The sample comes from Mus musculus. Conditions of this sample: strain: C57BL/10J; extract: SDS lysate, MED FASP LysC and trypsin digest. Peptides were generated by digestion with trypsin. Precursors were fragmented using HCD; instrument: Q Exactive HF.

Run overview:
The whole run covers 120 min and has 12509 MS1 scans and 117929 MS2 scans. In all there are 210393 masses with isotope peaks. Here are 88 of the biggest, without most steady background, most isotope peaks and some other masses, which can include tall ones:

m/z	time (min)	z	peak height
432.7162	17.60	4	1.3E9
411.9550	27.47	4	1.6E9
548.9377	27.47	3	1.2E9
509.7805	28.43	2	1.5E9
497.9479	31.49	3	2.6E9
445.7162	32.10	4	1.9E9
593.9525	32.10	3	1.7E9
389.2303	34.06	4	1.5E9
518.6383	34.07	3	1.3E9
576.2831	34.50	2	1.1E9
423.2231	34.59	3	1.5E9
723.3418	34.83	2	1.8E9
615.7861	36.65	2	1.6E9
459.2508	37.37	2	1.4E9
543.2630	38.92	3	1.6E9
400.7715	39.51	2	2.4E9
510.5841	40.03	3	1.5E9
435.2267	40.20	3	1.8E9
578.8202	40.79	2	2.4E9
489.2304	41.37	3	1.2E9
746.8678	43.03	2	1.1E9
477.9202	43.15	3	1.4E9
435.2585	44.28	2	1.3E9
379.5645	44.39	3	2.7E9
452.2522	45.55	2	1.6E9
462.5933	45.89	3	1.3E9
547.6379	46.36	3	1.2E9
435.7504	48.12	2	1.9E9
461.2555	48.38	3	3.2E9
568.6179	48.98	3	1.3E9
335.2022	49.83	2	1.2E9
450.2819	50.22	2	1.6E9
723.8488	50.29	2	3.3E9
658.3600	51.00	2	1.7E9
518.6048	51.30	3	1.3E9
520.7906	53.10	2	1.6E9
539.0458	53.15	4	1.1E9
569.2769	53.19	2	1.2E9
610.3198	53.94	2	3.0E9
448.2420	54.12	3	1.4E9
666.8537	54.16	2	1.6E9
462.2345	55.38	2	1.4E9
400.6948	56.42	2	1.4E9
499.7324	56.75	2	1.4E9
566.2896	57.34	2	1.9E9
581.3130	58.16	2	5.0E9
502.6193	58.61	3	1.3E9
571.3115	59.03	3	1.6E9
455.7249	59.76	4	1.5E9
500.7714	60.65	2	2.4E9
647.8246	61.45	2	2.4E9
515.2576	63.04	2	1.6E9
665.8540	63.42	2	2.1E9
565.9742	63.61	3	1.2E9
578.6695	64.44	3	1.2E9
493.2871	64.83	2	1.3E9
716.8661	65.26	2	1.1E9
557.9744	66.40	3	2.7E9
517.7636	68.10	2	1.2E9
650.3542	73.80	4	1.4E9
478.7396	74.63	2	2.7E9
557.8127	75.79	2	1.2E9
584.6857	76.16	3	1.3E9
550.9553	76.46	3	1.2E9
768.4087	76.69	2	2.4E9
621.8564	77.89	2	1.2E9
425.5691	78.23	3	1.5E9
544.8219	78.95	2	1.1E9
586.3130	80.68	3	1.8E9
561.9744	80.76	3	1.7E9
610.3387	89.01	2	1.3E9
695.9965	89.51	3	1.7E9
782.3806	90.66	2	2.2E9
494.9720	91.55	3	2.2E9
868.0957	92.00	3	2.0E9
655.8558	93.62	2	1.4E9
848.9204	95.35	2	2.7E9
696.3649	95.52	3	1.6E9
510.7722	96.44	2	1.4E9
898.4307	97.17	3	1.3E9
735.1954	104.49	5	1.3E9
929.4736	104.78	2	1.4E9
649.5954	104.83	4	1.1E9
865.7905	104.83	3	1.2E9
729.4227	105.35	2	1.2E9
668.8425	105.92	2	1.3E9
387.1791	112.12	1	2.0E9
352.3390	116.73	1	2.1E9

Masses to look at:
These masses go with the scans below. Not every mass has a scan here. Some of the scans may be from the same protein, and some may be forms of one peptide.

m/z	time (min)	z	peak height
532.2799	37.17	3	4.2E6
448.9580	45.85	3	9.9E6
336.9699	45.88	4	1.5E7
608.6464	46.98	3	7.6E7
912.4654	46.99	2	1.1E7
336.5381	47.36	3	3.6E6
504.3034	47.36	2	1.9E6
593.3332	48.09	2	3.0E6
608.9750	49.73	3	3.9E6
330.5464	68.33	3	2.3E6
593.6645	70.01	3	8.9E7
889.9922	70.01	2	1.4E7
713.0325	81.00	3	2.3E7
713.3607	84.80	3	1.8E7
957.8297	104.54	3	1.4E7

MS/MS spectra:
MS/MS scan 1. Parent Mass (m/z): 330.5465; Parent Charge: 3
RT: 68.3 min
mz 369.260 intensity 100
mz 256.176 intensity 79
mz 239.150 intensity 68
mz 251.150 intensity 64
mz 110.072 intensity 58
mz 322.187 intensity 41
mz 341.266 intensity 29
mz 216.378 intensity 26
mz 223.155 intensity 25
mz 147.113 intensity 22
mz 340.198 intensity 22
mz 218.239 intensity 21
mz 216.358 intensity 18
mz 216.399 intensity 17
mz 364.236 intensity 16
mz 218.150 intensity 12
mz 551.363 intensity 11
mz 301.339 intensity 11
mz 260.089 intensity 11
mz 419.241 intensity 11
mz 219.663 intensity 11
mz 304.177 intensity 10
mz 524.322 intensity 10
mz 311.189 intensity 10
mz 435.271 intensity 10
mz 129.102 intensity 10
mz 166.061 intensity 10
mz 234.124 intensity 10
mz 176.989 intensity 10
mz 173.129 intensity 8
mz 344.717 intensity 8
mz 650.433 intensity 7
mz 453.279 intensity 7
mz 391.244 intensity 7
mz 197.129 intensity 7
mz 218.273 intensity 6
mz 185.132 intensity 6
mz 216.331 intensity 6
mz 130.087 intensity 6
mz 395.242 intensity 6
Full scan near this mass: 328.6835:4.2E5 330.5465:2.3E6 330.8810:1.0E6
Assignments: b3 (369.260); b2 (256.176); b2-NH3 (239.150); int. LH (251.150); imm(H) (110.072); y3-H2O (322.187); a3 (341.266); int. LH-CO (223.155); y3 (340.198); int. LHI (364.236); int. PALH (419.241); y5 (524.322); y6++ (311.189); y4-H2O (435.271); b6 (650.433); y4 (453.279); b3++ (185.132)
Proposed peptide: VRLPALHIA (0.99)
Protein: Ankyrin-2 (Ank2, Q8C8R3) (or a close relative)

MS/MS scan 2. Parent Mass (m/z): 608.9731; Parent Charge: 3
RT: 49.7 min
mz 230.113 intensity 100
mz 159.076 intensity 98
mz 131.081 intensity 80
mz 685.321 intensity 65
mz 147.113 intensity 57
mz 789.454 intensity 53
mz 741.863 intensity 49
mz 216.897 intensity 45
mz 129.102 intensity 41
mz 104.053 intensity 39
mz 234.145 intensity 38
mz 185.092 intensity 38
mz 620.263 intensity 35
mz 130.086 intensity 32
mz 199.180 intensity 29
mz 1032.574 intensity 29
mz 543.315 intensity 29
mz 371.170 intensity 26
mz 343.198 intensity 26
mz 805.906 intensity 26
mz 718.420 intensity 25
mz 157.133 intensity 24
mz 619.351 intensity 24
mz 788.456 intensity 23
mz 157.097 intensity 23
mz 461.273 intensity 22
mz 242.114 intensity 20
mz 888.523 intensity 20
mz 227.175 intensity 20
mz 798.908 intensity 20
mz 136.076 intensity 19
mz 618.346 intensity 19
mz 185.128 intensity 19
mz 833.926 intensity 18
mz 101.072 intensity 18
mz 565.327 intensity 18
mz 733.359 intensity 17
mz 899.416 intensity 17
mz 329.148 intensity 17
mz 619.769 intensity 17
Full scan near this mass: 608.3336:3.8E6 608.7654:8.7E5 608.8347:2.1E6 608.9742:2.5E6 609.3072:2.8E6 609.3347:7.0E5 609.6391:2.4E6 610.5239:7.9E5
Assignments: b3 (230.113); b2 (159.076); a2 (131.081); y12++ (685.321); y1 (147.113); y13++ (741.863); y1-H2O (129.102); y2 (234.145); y11-NH3++ (620.263); y1-NH3 (130.086); int. LL-CO (199.180); b4 (343.198); int. AL-CO (157.133); y4 (461.273); int. LL (227.175); int. AL (185.128); y15++ (833.926); imm(Q) (101.072); y8 (899.416); y11-H2O++ (619.769)
Proposed peptide: SAALLLQNDHN(+0.98)ADVQSK (0.80); or SAALLLQN(+0.98)DHNADVQSK (0.10)
Positional isomers that this scan does not fully resolve.
Protein: Ankyrin-2 (Ank2, Q8C8R3)

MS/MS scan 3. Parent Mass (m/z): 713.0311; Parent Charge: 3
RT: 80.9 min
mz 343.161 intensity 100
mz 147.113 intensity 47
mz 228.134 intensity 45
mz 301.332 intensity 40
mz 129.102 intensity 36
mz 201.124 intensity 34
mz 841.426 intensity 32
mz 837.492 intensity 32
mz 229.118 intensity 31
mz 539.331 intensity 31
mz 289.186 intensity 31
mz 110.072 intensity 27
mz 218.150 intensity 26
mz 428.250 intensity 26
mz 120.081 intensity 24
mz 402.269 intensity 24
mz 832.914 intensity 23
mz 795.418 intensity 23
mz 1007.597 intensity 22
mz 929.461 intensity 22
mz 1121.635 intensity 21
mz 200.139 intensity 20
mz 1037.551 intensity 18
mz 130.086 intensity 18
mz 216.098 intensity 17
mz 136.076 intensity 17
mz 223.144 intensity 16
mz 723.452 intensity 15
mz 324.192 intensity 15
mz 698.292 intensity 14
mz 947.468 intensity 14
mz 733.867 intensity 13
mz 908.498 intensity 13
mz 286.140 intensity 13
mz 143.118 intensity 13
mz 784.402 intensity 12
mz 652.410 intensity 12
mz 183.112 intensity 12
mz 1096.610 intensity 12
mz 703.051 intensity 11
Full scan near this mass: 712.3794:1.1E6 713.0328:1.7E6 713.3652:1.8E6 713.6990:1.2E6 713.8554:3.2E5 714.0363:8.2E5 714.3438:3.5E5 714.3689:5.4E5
Assignments: b4 (343.161); y1 (147.113); b3 (228.134); y1-H2O (129.102); y2-NH3 (201.124); y16++ (841.426); y8 (837.492); int. ID (229.118); y5 (539.331); y3 (289.186); imm(H) (110.072); y2 (218.150); y4 (402.269); y16-NH3++ (832.914); y10 (1007.597); y11 (1121.635); a3 (200.139); y1-NH3 (130.086); int. NT (216.098); y7 (723.452); y14++ (733.867); int. GID (286.140); y15++ (784.402); y6 (652.410)
Proposed peptide: GGIDINTCNQNGLNALHLAAK (0.99)
Protein: Ankyrin-2 (Ank2, Q8C8R3)

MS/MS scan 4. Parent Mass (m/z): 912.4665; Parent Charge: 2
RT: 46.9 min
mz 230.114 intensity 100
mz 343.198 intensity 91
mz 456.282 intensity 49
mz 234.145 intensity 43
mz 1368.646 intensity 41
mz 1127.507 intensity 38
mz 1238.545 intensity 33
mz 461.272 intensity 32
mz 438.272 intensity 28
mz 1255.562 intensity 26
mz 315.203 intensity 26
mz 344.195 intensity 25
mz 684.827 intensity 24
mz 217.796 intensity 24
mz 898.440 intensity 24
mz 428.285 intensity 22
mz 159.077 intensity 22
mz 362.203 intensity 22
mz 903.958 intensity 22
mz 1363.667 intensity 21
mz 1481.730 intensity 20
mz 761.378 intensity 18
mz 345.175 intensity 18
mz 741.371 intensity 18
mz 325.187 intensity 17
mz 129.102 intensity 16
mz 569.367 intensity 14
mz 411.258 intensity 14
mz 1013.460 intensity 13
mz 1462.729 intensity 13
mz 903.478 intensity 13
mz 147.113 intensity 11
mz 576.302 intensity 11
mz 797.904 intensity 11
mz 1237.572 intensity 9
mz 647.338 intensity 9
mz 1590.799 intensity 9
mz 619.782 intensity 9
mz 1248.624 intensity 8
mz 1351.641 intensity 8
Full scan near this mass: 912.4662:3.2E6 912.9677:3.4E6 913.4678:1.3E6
Assignments: b3 (230.114); b4 (343.198); b5 (456.282); y2 (234.145); y12 (1368.646); y10 (1127.507); y11-NH3 (1238.545); y4 (461.272); b5-H2O (438.272); y11 (1255.562); a4 (315.203); y3-H2O (344.195); y12++ (684.827); y8 (898.440); a5 (428.285); b2 (159.077); y3 (362.203); prec-NH3++ (903.958); b13 (1363.667); y13 (1481.730); y7 (761.378); y3-NH3 (345.175); y13++ (741.371); b4-H2O (325.187); y1-H2O (129.102); b6 (569.367); y9 (1013.460); b14 (1462.729); y1 (147.113); y5 (576.302); y14++ (797.904); y11-H2O (1237.572); y6 (647.338); b15 (1590.799); y11-NH3++ (619.782); b12 (1248.624); y12-NH3 (1351.641)
Proposed peptide: SAALLLQNDHNADVQSK (0.99)
Protein: Ankyrin-2 (Ank2, Q8C8R3)

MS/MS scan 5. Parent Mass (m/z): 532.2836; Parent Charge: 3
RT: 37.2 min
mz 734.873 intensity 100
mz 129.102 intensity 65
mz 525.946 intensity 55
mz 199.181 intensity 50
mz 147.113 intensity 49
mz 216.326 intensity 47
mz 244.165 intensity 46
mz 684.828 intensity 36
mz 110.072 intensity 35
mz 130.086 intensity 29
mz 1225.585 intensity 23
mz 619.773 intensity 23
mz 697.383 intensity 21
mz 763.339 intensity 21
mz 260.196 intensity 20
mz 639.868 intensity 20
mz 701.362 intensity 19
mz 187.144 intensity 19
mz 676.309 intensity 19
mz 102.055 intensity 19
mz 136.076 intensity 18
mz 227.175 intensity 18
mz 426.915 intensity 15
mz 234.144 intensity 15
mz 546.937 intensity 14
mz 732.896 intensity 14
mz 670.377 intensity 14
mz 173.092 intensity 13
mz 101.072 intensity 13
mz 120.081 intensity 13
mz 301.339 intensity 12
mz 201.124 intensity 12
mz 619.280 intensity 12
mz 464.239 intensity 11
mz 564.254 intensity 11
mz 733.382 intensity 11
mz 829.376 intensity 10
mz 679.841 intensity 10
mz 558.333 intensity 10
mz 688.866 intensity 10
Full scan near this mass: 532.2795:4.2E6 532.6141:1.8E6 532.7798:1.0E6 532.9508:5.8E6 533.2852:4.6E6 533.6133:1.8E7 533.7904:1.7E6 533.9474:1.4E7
Relative to scan 4, this peptide measures about 229.09 Da lighter. Recurring here: scan 4's y1, y2 and y12++.
Assignments: y1-H2O (129.102); a2 (199.181); y1 (147.113); y12++ (684.828); imm(H) (110.072); y1-NH3 (130.086); y11-NH3++ (619.773); b6 (697.383); y12-NH3++ (676.309); b2 (227.175); y2 (234.144); y3-NH3++ (173.092); imm(Q) (101.072); y11-H2O++ (619.280); y10++ (564.254)
Proposed peptide: LLLQNDHNADVQSK (0.65)
Protein: Ankyrin-2 (Ank2, Q8C8R3), if the peptide is right

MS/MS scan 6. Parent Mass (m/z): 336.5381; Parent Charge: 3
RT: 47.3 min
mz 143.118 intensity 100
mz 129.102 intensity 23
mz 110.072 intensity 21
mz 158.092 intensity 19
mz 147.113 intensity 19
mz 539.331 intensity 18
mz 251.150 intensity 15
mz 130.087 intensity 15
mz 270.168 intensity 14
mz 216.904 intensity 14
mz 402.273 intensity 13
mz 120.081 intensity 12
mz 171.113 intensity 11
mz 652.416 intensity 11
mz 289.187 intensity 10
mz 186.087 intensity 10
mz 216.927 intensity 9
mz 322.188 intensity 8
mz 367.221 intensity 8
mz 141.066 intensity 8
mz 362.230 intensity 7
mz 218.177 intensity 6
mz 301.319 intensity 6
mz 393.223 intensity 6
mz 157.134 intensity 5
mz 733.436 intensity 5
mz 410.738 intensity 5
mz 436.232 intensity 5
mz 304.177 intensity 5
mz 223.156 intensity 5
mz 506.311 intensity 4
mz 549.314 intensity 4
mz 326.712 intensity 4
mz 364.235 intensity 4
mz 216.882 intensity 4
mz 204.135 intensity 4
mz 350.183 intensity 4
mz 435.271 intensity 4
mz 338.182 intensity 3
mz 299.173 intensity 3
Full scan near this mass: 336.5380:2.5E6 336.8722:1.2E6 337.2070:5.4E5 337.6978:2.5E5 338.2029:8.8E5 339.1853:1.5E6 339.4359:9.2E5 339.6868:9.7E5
Against scan 3, the neutral mass is about 1129.48 Da lighter. Recurring here: scan 3's y1, y3, y4, y5 and y6.
Assignments: a2 (143.118); y1-H2O (129.102); imm(H) (110.072); int. NA-CO (158.092); y1 (147.113); y5 (539.331); int. LH (251.150); y1-NH3 (130.087); y5++ (270.168); y4 (402.273); b2 (171.113); y6 (652.416); y3 (289.187); int. NA (186.087); int. ALH (322.188); y7++ (362.230); int. HLAA (393.223); y8-NH3++ (410.738); int. NALH (436.232); int. LH-CO (223.156); y6++ (326.712); int. LHL (364.235); int. ALHL (435.271); b4-H2O (338.182); int. LNA (299.173)
Proposed peptide: GLNALHLAAK (0.99)
Protein: Ankyrin-2 (Ank2, Q8C8R3)

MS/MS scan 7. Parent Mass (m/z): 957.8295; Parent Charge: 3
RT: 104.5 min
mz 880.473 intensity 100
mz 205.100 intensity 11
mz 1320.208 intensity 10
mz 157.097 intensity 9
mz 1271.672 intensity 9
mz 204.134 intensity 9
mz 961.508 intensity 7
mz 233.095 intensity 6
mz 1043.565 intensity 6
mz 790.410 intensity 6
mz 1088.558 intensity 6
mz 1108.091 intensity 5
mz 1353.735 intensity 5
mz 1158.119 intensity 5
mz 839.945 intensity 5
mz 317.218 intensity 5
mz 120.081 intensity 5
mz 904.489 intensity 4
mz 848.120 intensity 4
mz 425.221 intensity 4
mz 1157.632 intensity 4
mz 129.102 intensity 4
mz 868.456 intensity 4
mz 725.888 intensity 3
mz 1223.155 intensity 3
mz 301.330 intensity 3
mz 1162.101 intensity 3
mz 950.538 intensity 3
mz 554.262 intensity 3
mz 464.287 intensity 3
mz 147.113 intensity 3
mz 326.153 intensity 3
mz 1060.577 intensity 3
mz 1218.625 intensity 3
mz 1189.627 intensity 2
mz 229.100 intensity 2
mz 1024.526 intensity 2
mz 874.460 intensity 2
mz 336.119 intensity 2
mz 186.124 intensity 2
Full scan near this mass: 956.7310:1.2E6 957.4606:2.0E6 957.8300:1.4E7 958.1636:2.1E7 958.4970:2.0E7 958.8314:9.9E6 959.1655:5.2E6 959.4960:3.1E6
Assignments: y26+++ (880.473); a2 (205.100); y26++ (1320.208); y25++ (1271.672); y2 (204.134); y10 (961.508); b2 (233.095); y21++ (1043.565); y8-NH3 (790.410); y22++ (1108.091); y3 (317.218); imm(F) (120.081); y9 (904.489); y25+++ (848.120); int. PPMV (425.221); y23++ (1157.632); y1-H2O (129.102); y24++ (1223.155); y19++ (950.538); int. PPMVE (554.262); y4 (464.287); y1 (147.113); int. MPP (326.153); y11 (1060.577); y12 (1189.627); y2-H2O (186.124)
Proposed peptide: TMPPMVEGEGLASRLIEVGPSGAQFLGK (0.99)
Protein: a variant or close relative of Ankyrin-2 (Ank2, Q8C8R3)

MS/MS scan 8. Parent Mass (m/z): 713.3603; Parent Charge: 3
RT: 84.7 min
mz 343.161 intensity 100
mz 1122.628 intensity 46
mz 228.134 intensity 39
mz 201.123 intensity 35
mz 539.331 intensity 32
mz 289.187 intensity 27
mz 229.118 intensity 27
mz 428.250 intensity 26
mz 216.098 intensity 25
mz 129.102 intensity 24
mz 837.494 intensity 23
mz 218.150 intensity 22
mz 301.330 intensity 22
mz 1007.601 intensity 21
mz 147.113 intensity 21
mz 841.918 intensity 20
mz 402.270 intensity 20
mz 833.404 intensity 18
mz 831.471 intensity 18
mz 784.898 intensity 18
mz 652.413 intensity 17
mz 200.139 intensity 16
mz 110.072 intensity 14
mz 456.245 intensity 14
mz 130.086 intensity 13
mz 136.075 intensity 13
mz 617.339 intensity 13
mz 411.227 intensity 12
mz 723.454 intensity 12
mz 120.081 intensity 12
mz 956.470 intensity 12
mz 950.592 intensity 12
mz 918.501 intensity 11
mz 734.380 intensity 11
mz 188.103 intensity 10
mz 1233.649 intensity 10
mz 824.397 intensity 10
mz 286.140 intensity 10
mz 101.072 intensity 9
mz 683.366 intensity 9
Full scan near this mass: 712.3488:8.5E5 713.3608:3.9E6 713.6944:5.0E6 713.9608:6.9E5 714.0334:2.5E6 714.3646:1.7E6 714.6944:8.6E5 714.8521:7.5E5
Compared with scan 3, this peptide measures about 0.99 Da heavier. Recurring here: scan 3's y2, y3, y4, y5, y6, y7, y8 and y10. Shifted by that mass, divided by the ion's charge: that scan's y11 to 1122.628, y15++ to 784.898, y16++ to 841.918.
Assignments: b4 (343.161); y11 (1122.628); b3 (228.134); y2-NH3 (201.123); y5 (539.331); y3 (289.187); int. ID (229.118); a5 (428.250); int. NT (216.098); y1-H2O (129.102); y8 (837.494); y2 (218.150); y10 (1007.601); y1 (147.113); y16++ (841.918); y4 (402.270); y16-NH3++ (833.404); y15++ (784.898); y6 (652.413); a3 (200.139); imm(H) (110.072); b5 (456.245); y1-NH3 (130.086); y12-NH3++ (617.339); y7 (723.454); int. NT-CO (188.103); y12-NH3 (1233.649); int. GID (286.140); imm(Q) (101.072)
Proposed peptide: GGIDINTCNQN(+0.98)GLNALHLAAK (0.98)
Protein: Ankyrin-2 (Ank2, Q8C8R3)

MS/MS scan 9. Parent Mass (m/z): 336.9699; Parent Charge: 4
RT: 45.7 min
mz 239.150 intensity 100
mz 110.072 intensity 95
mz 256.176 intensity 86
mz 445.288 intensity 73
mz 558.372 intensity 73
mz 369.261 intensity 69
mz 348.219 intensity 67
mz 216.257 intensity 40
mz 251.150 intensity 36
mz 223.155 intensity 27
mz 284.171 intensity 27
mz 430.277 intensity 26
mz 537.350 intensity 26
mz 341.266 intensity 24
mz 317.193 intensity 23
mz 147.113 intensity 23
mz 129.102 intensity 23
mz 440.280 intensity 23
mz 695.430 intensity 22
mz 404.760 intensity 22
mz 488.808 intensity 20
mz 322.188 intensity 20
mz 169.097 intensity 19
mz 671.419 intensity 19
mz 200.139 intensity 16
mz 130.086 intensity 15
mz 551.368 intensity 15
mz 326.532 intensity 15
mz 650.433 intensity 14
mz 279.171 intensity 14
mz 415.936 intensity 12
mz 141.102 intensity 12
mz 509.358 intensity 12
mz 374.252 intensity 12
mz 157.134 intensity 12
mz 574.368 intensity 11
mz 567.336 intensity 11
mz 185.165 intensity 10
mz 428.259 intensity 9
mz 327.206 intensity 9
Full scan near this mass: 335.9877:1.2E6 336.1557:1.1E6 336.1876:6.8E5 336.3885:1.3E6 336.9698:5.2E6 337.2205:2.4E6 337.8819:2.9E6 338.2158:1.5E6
Relative to scan 1, this peptide measures about 355.23 Da heavier. The peaks in common include scan 1's b2, b3 and b6. Moved by the same mass, divided by the ion's charge: scan 1's y3 to 695.430 (y6 here), y6++ to 488.808 (y9++ here).
Assignments: b2-NH3 (239.150); imm(H) (110.072); b2 (256.176); y4 (445.288); y5 (558.372); b3 (369.261); y6++ (348.219); int. LH (251.150); int. LH-CO (223.155); b5 (537.350); a3 (341.266); y1 (147.113); y1-H2O (129.102); y8++ (440.280); y6 (695.430); y7++ (404.760); y9++ (488.808); int. ALH (322.188); int. PA (169.097); y1-NH3 (130.086); b6 (650.433); y11+++ (415.936); int. PA-CO (141.102); a5 (509.358); y3 (374.252); y4-NH3 (428.259)
Proposed peptide: VRLPALHIAARK (0.99)
Protein: Ankyrin-2 (Ank2, Q8C8R3) (or a close relative)

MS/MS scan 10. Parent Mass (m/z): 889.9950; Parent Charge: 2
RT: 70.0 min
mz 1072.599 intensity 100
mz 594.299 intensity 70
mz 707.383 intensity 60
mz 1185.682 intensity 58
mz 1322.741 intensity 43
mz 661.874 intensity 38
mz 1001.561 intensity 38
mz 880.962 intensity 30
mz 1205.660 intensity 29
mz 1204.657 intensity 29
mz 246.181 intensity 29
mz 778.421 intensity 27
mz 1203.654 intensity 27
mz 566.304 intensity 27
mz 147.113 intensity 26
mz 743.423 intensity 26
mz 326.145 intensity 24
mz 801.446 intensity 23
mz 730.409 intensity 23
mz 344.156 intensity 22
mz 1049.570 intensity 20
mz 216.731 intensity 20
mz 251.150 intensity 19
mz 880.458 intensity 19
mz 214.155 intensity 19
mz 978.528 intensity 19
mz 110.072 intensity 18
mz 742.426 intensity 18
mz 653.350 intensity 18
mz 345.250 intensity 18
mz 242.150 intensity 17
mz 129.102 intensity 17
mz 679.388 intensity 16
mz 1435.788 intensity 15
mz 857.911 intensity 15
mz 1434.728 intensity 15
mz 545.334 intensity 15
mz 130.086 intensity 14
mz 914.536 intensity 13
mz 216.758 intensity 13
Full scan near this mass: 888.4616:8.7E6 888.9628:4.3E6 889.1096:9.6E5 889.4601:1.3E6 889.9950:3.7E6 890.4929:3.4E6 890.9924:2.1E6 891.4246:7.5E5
Assignments: y11 (1072.599); b6 (594.299); b7 (707.383); y12 (1185.682); y13 (1322.741); y13++ (661.874); y10 (1001.561); y2 (246.181); b8 (778.421); a6 (566.304); y1 (147.113); b4-H2O (326.145); y8 (801.446); y7 (730.409); b4 (344.156); b11 (1049.570); int. LH (251.150); b10 (978.528); imm(H) (110.072); b14++ (653.350); y3 (345.250); int. LAG (242.150); y1-H2O (129.102); a7 (679.388); b15 (1434.728); y5 (545.334); y1-NH3 (130.086); y9 (914.536)
Proposed peptide: GNTALHIASLAGQAEVVK (0.99)
Protein: Ankyrin-2 (Ank2, Q8C8R3) (or a close relative)

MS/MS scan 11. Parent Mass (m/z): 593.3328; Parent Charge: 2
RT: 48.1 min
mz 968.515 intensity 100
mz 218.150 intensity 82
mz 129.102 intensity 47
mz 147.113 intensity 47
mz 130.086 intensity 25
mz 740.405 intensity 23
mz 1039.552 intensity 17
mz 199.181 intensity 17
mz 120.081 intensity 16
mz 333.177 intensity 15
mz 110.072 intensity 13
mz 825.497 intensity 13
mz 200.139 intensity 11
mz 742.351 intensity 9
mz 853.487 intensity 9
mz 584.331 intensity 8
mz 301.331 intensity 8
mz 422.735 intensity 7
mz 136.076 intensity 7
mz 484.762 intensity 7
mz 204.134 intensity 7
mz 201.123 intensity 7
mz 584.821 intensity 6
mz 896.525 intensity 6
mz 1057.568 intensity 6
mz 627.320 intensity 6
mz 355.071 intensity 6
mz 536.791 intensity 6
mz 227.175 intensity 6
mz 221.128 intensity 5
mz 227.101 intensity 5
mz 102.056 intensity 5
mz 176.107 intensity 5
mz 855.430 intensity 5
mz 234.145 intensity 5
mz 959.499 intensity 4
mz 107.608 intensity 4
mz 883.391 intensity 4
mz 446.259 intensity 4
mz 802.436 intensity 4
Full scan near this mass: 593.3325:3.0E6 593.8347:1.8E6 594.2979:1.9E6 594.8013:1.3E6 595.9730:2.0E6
Assignments: b9 (968.515); y2 (218.150); y1-H2O (129.102); y1 (147.113); y1-NH3 (130.086); b7 (740.405); b10 (1039.552); a2 (199.181); y3 (333.177); a8 (825.497); y2-H2O (200.139); b8 (853.487); prec-H2O++ (584.331); y8++ (422.735); b9++ (484.762); y2-NH3 (201.123); prec-NH3++ (584.821); y10++ (536.791); b2 (227.175); y9 (959.499); y4 (446.259)
Proposed peptide: LLDRGGQIDAK (0.99)
Protein: Ankyrin-2 (Ank2, Q8C8R3)

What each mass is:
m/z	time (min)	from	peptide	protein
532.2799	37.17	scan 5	LLLQNDHNADVQSK (uncertain)	Ank2, if the peptide is right
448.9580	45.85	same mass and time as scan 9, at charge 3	VRLPALHIAARK	Ank2 (or a close relative)
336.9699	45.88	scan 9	VRLPALHIAARK	Ank2 (or a close relative)
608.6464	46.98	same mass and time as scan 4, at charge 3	SAALLLQNDHNADVQSK	Ank2
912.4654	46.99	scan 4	SAALLLQNDHNADVQSK	Ank2
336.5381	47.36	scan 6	GLNALHLAAK	Ank2
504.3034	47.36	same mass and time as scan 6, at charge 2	GLNALHLAAK	Ank2
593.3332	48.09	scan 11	LLDRGGQIDAK	Ank2
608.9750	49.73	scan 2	SAALLLQNDHN(+0.98)ADVQSK (site uncertain)	Ank2
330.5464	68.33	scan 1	VRLPALHIA	Ank2 (or a close relative)
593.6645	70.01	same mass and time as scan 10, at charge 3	GNTALHIASLAGQAEVVK	Ank2 (or a close relative)
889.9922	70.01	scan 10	GNTALHIASLAGQAEVVK	Ank2 (or a close relative)
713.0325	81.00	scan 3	GGIDINTCNQNGLNALHLAAK	Ank2
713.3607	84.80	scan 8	GGIDINTCNQN(+0.98)GLNALHLAAK	Ank2
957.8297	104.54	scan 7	TMPPMVEGEGLASRLIEVGPSGAQFLGK	a variant or close relative of Ank2

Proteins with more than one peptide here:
- Scans 1, 2, 3, 4, 6, 7, 8, 9, 10 and 11: 8 peptides of Ankyrin-2 (Ank2, Q8C8R3) or of its close relatives. Scan 5 may belong here too.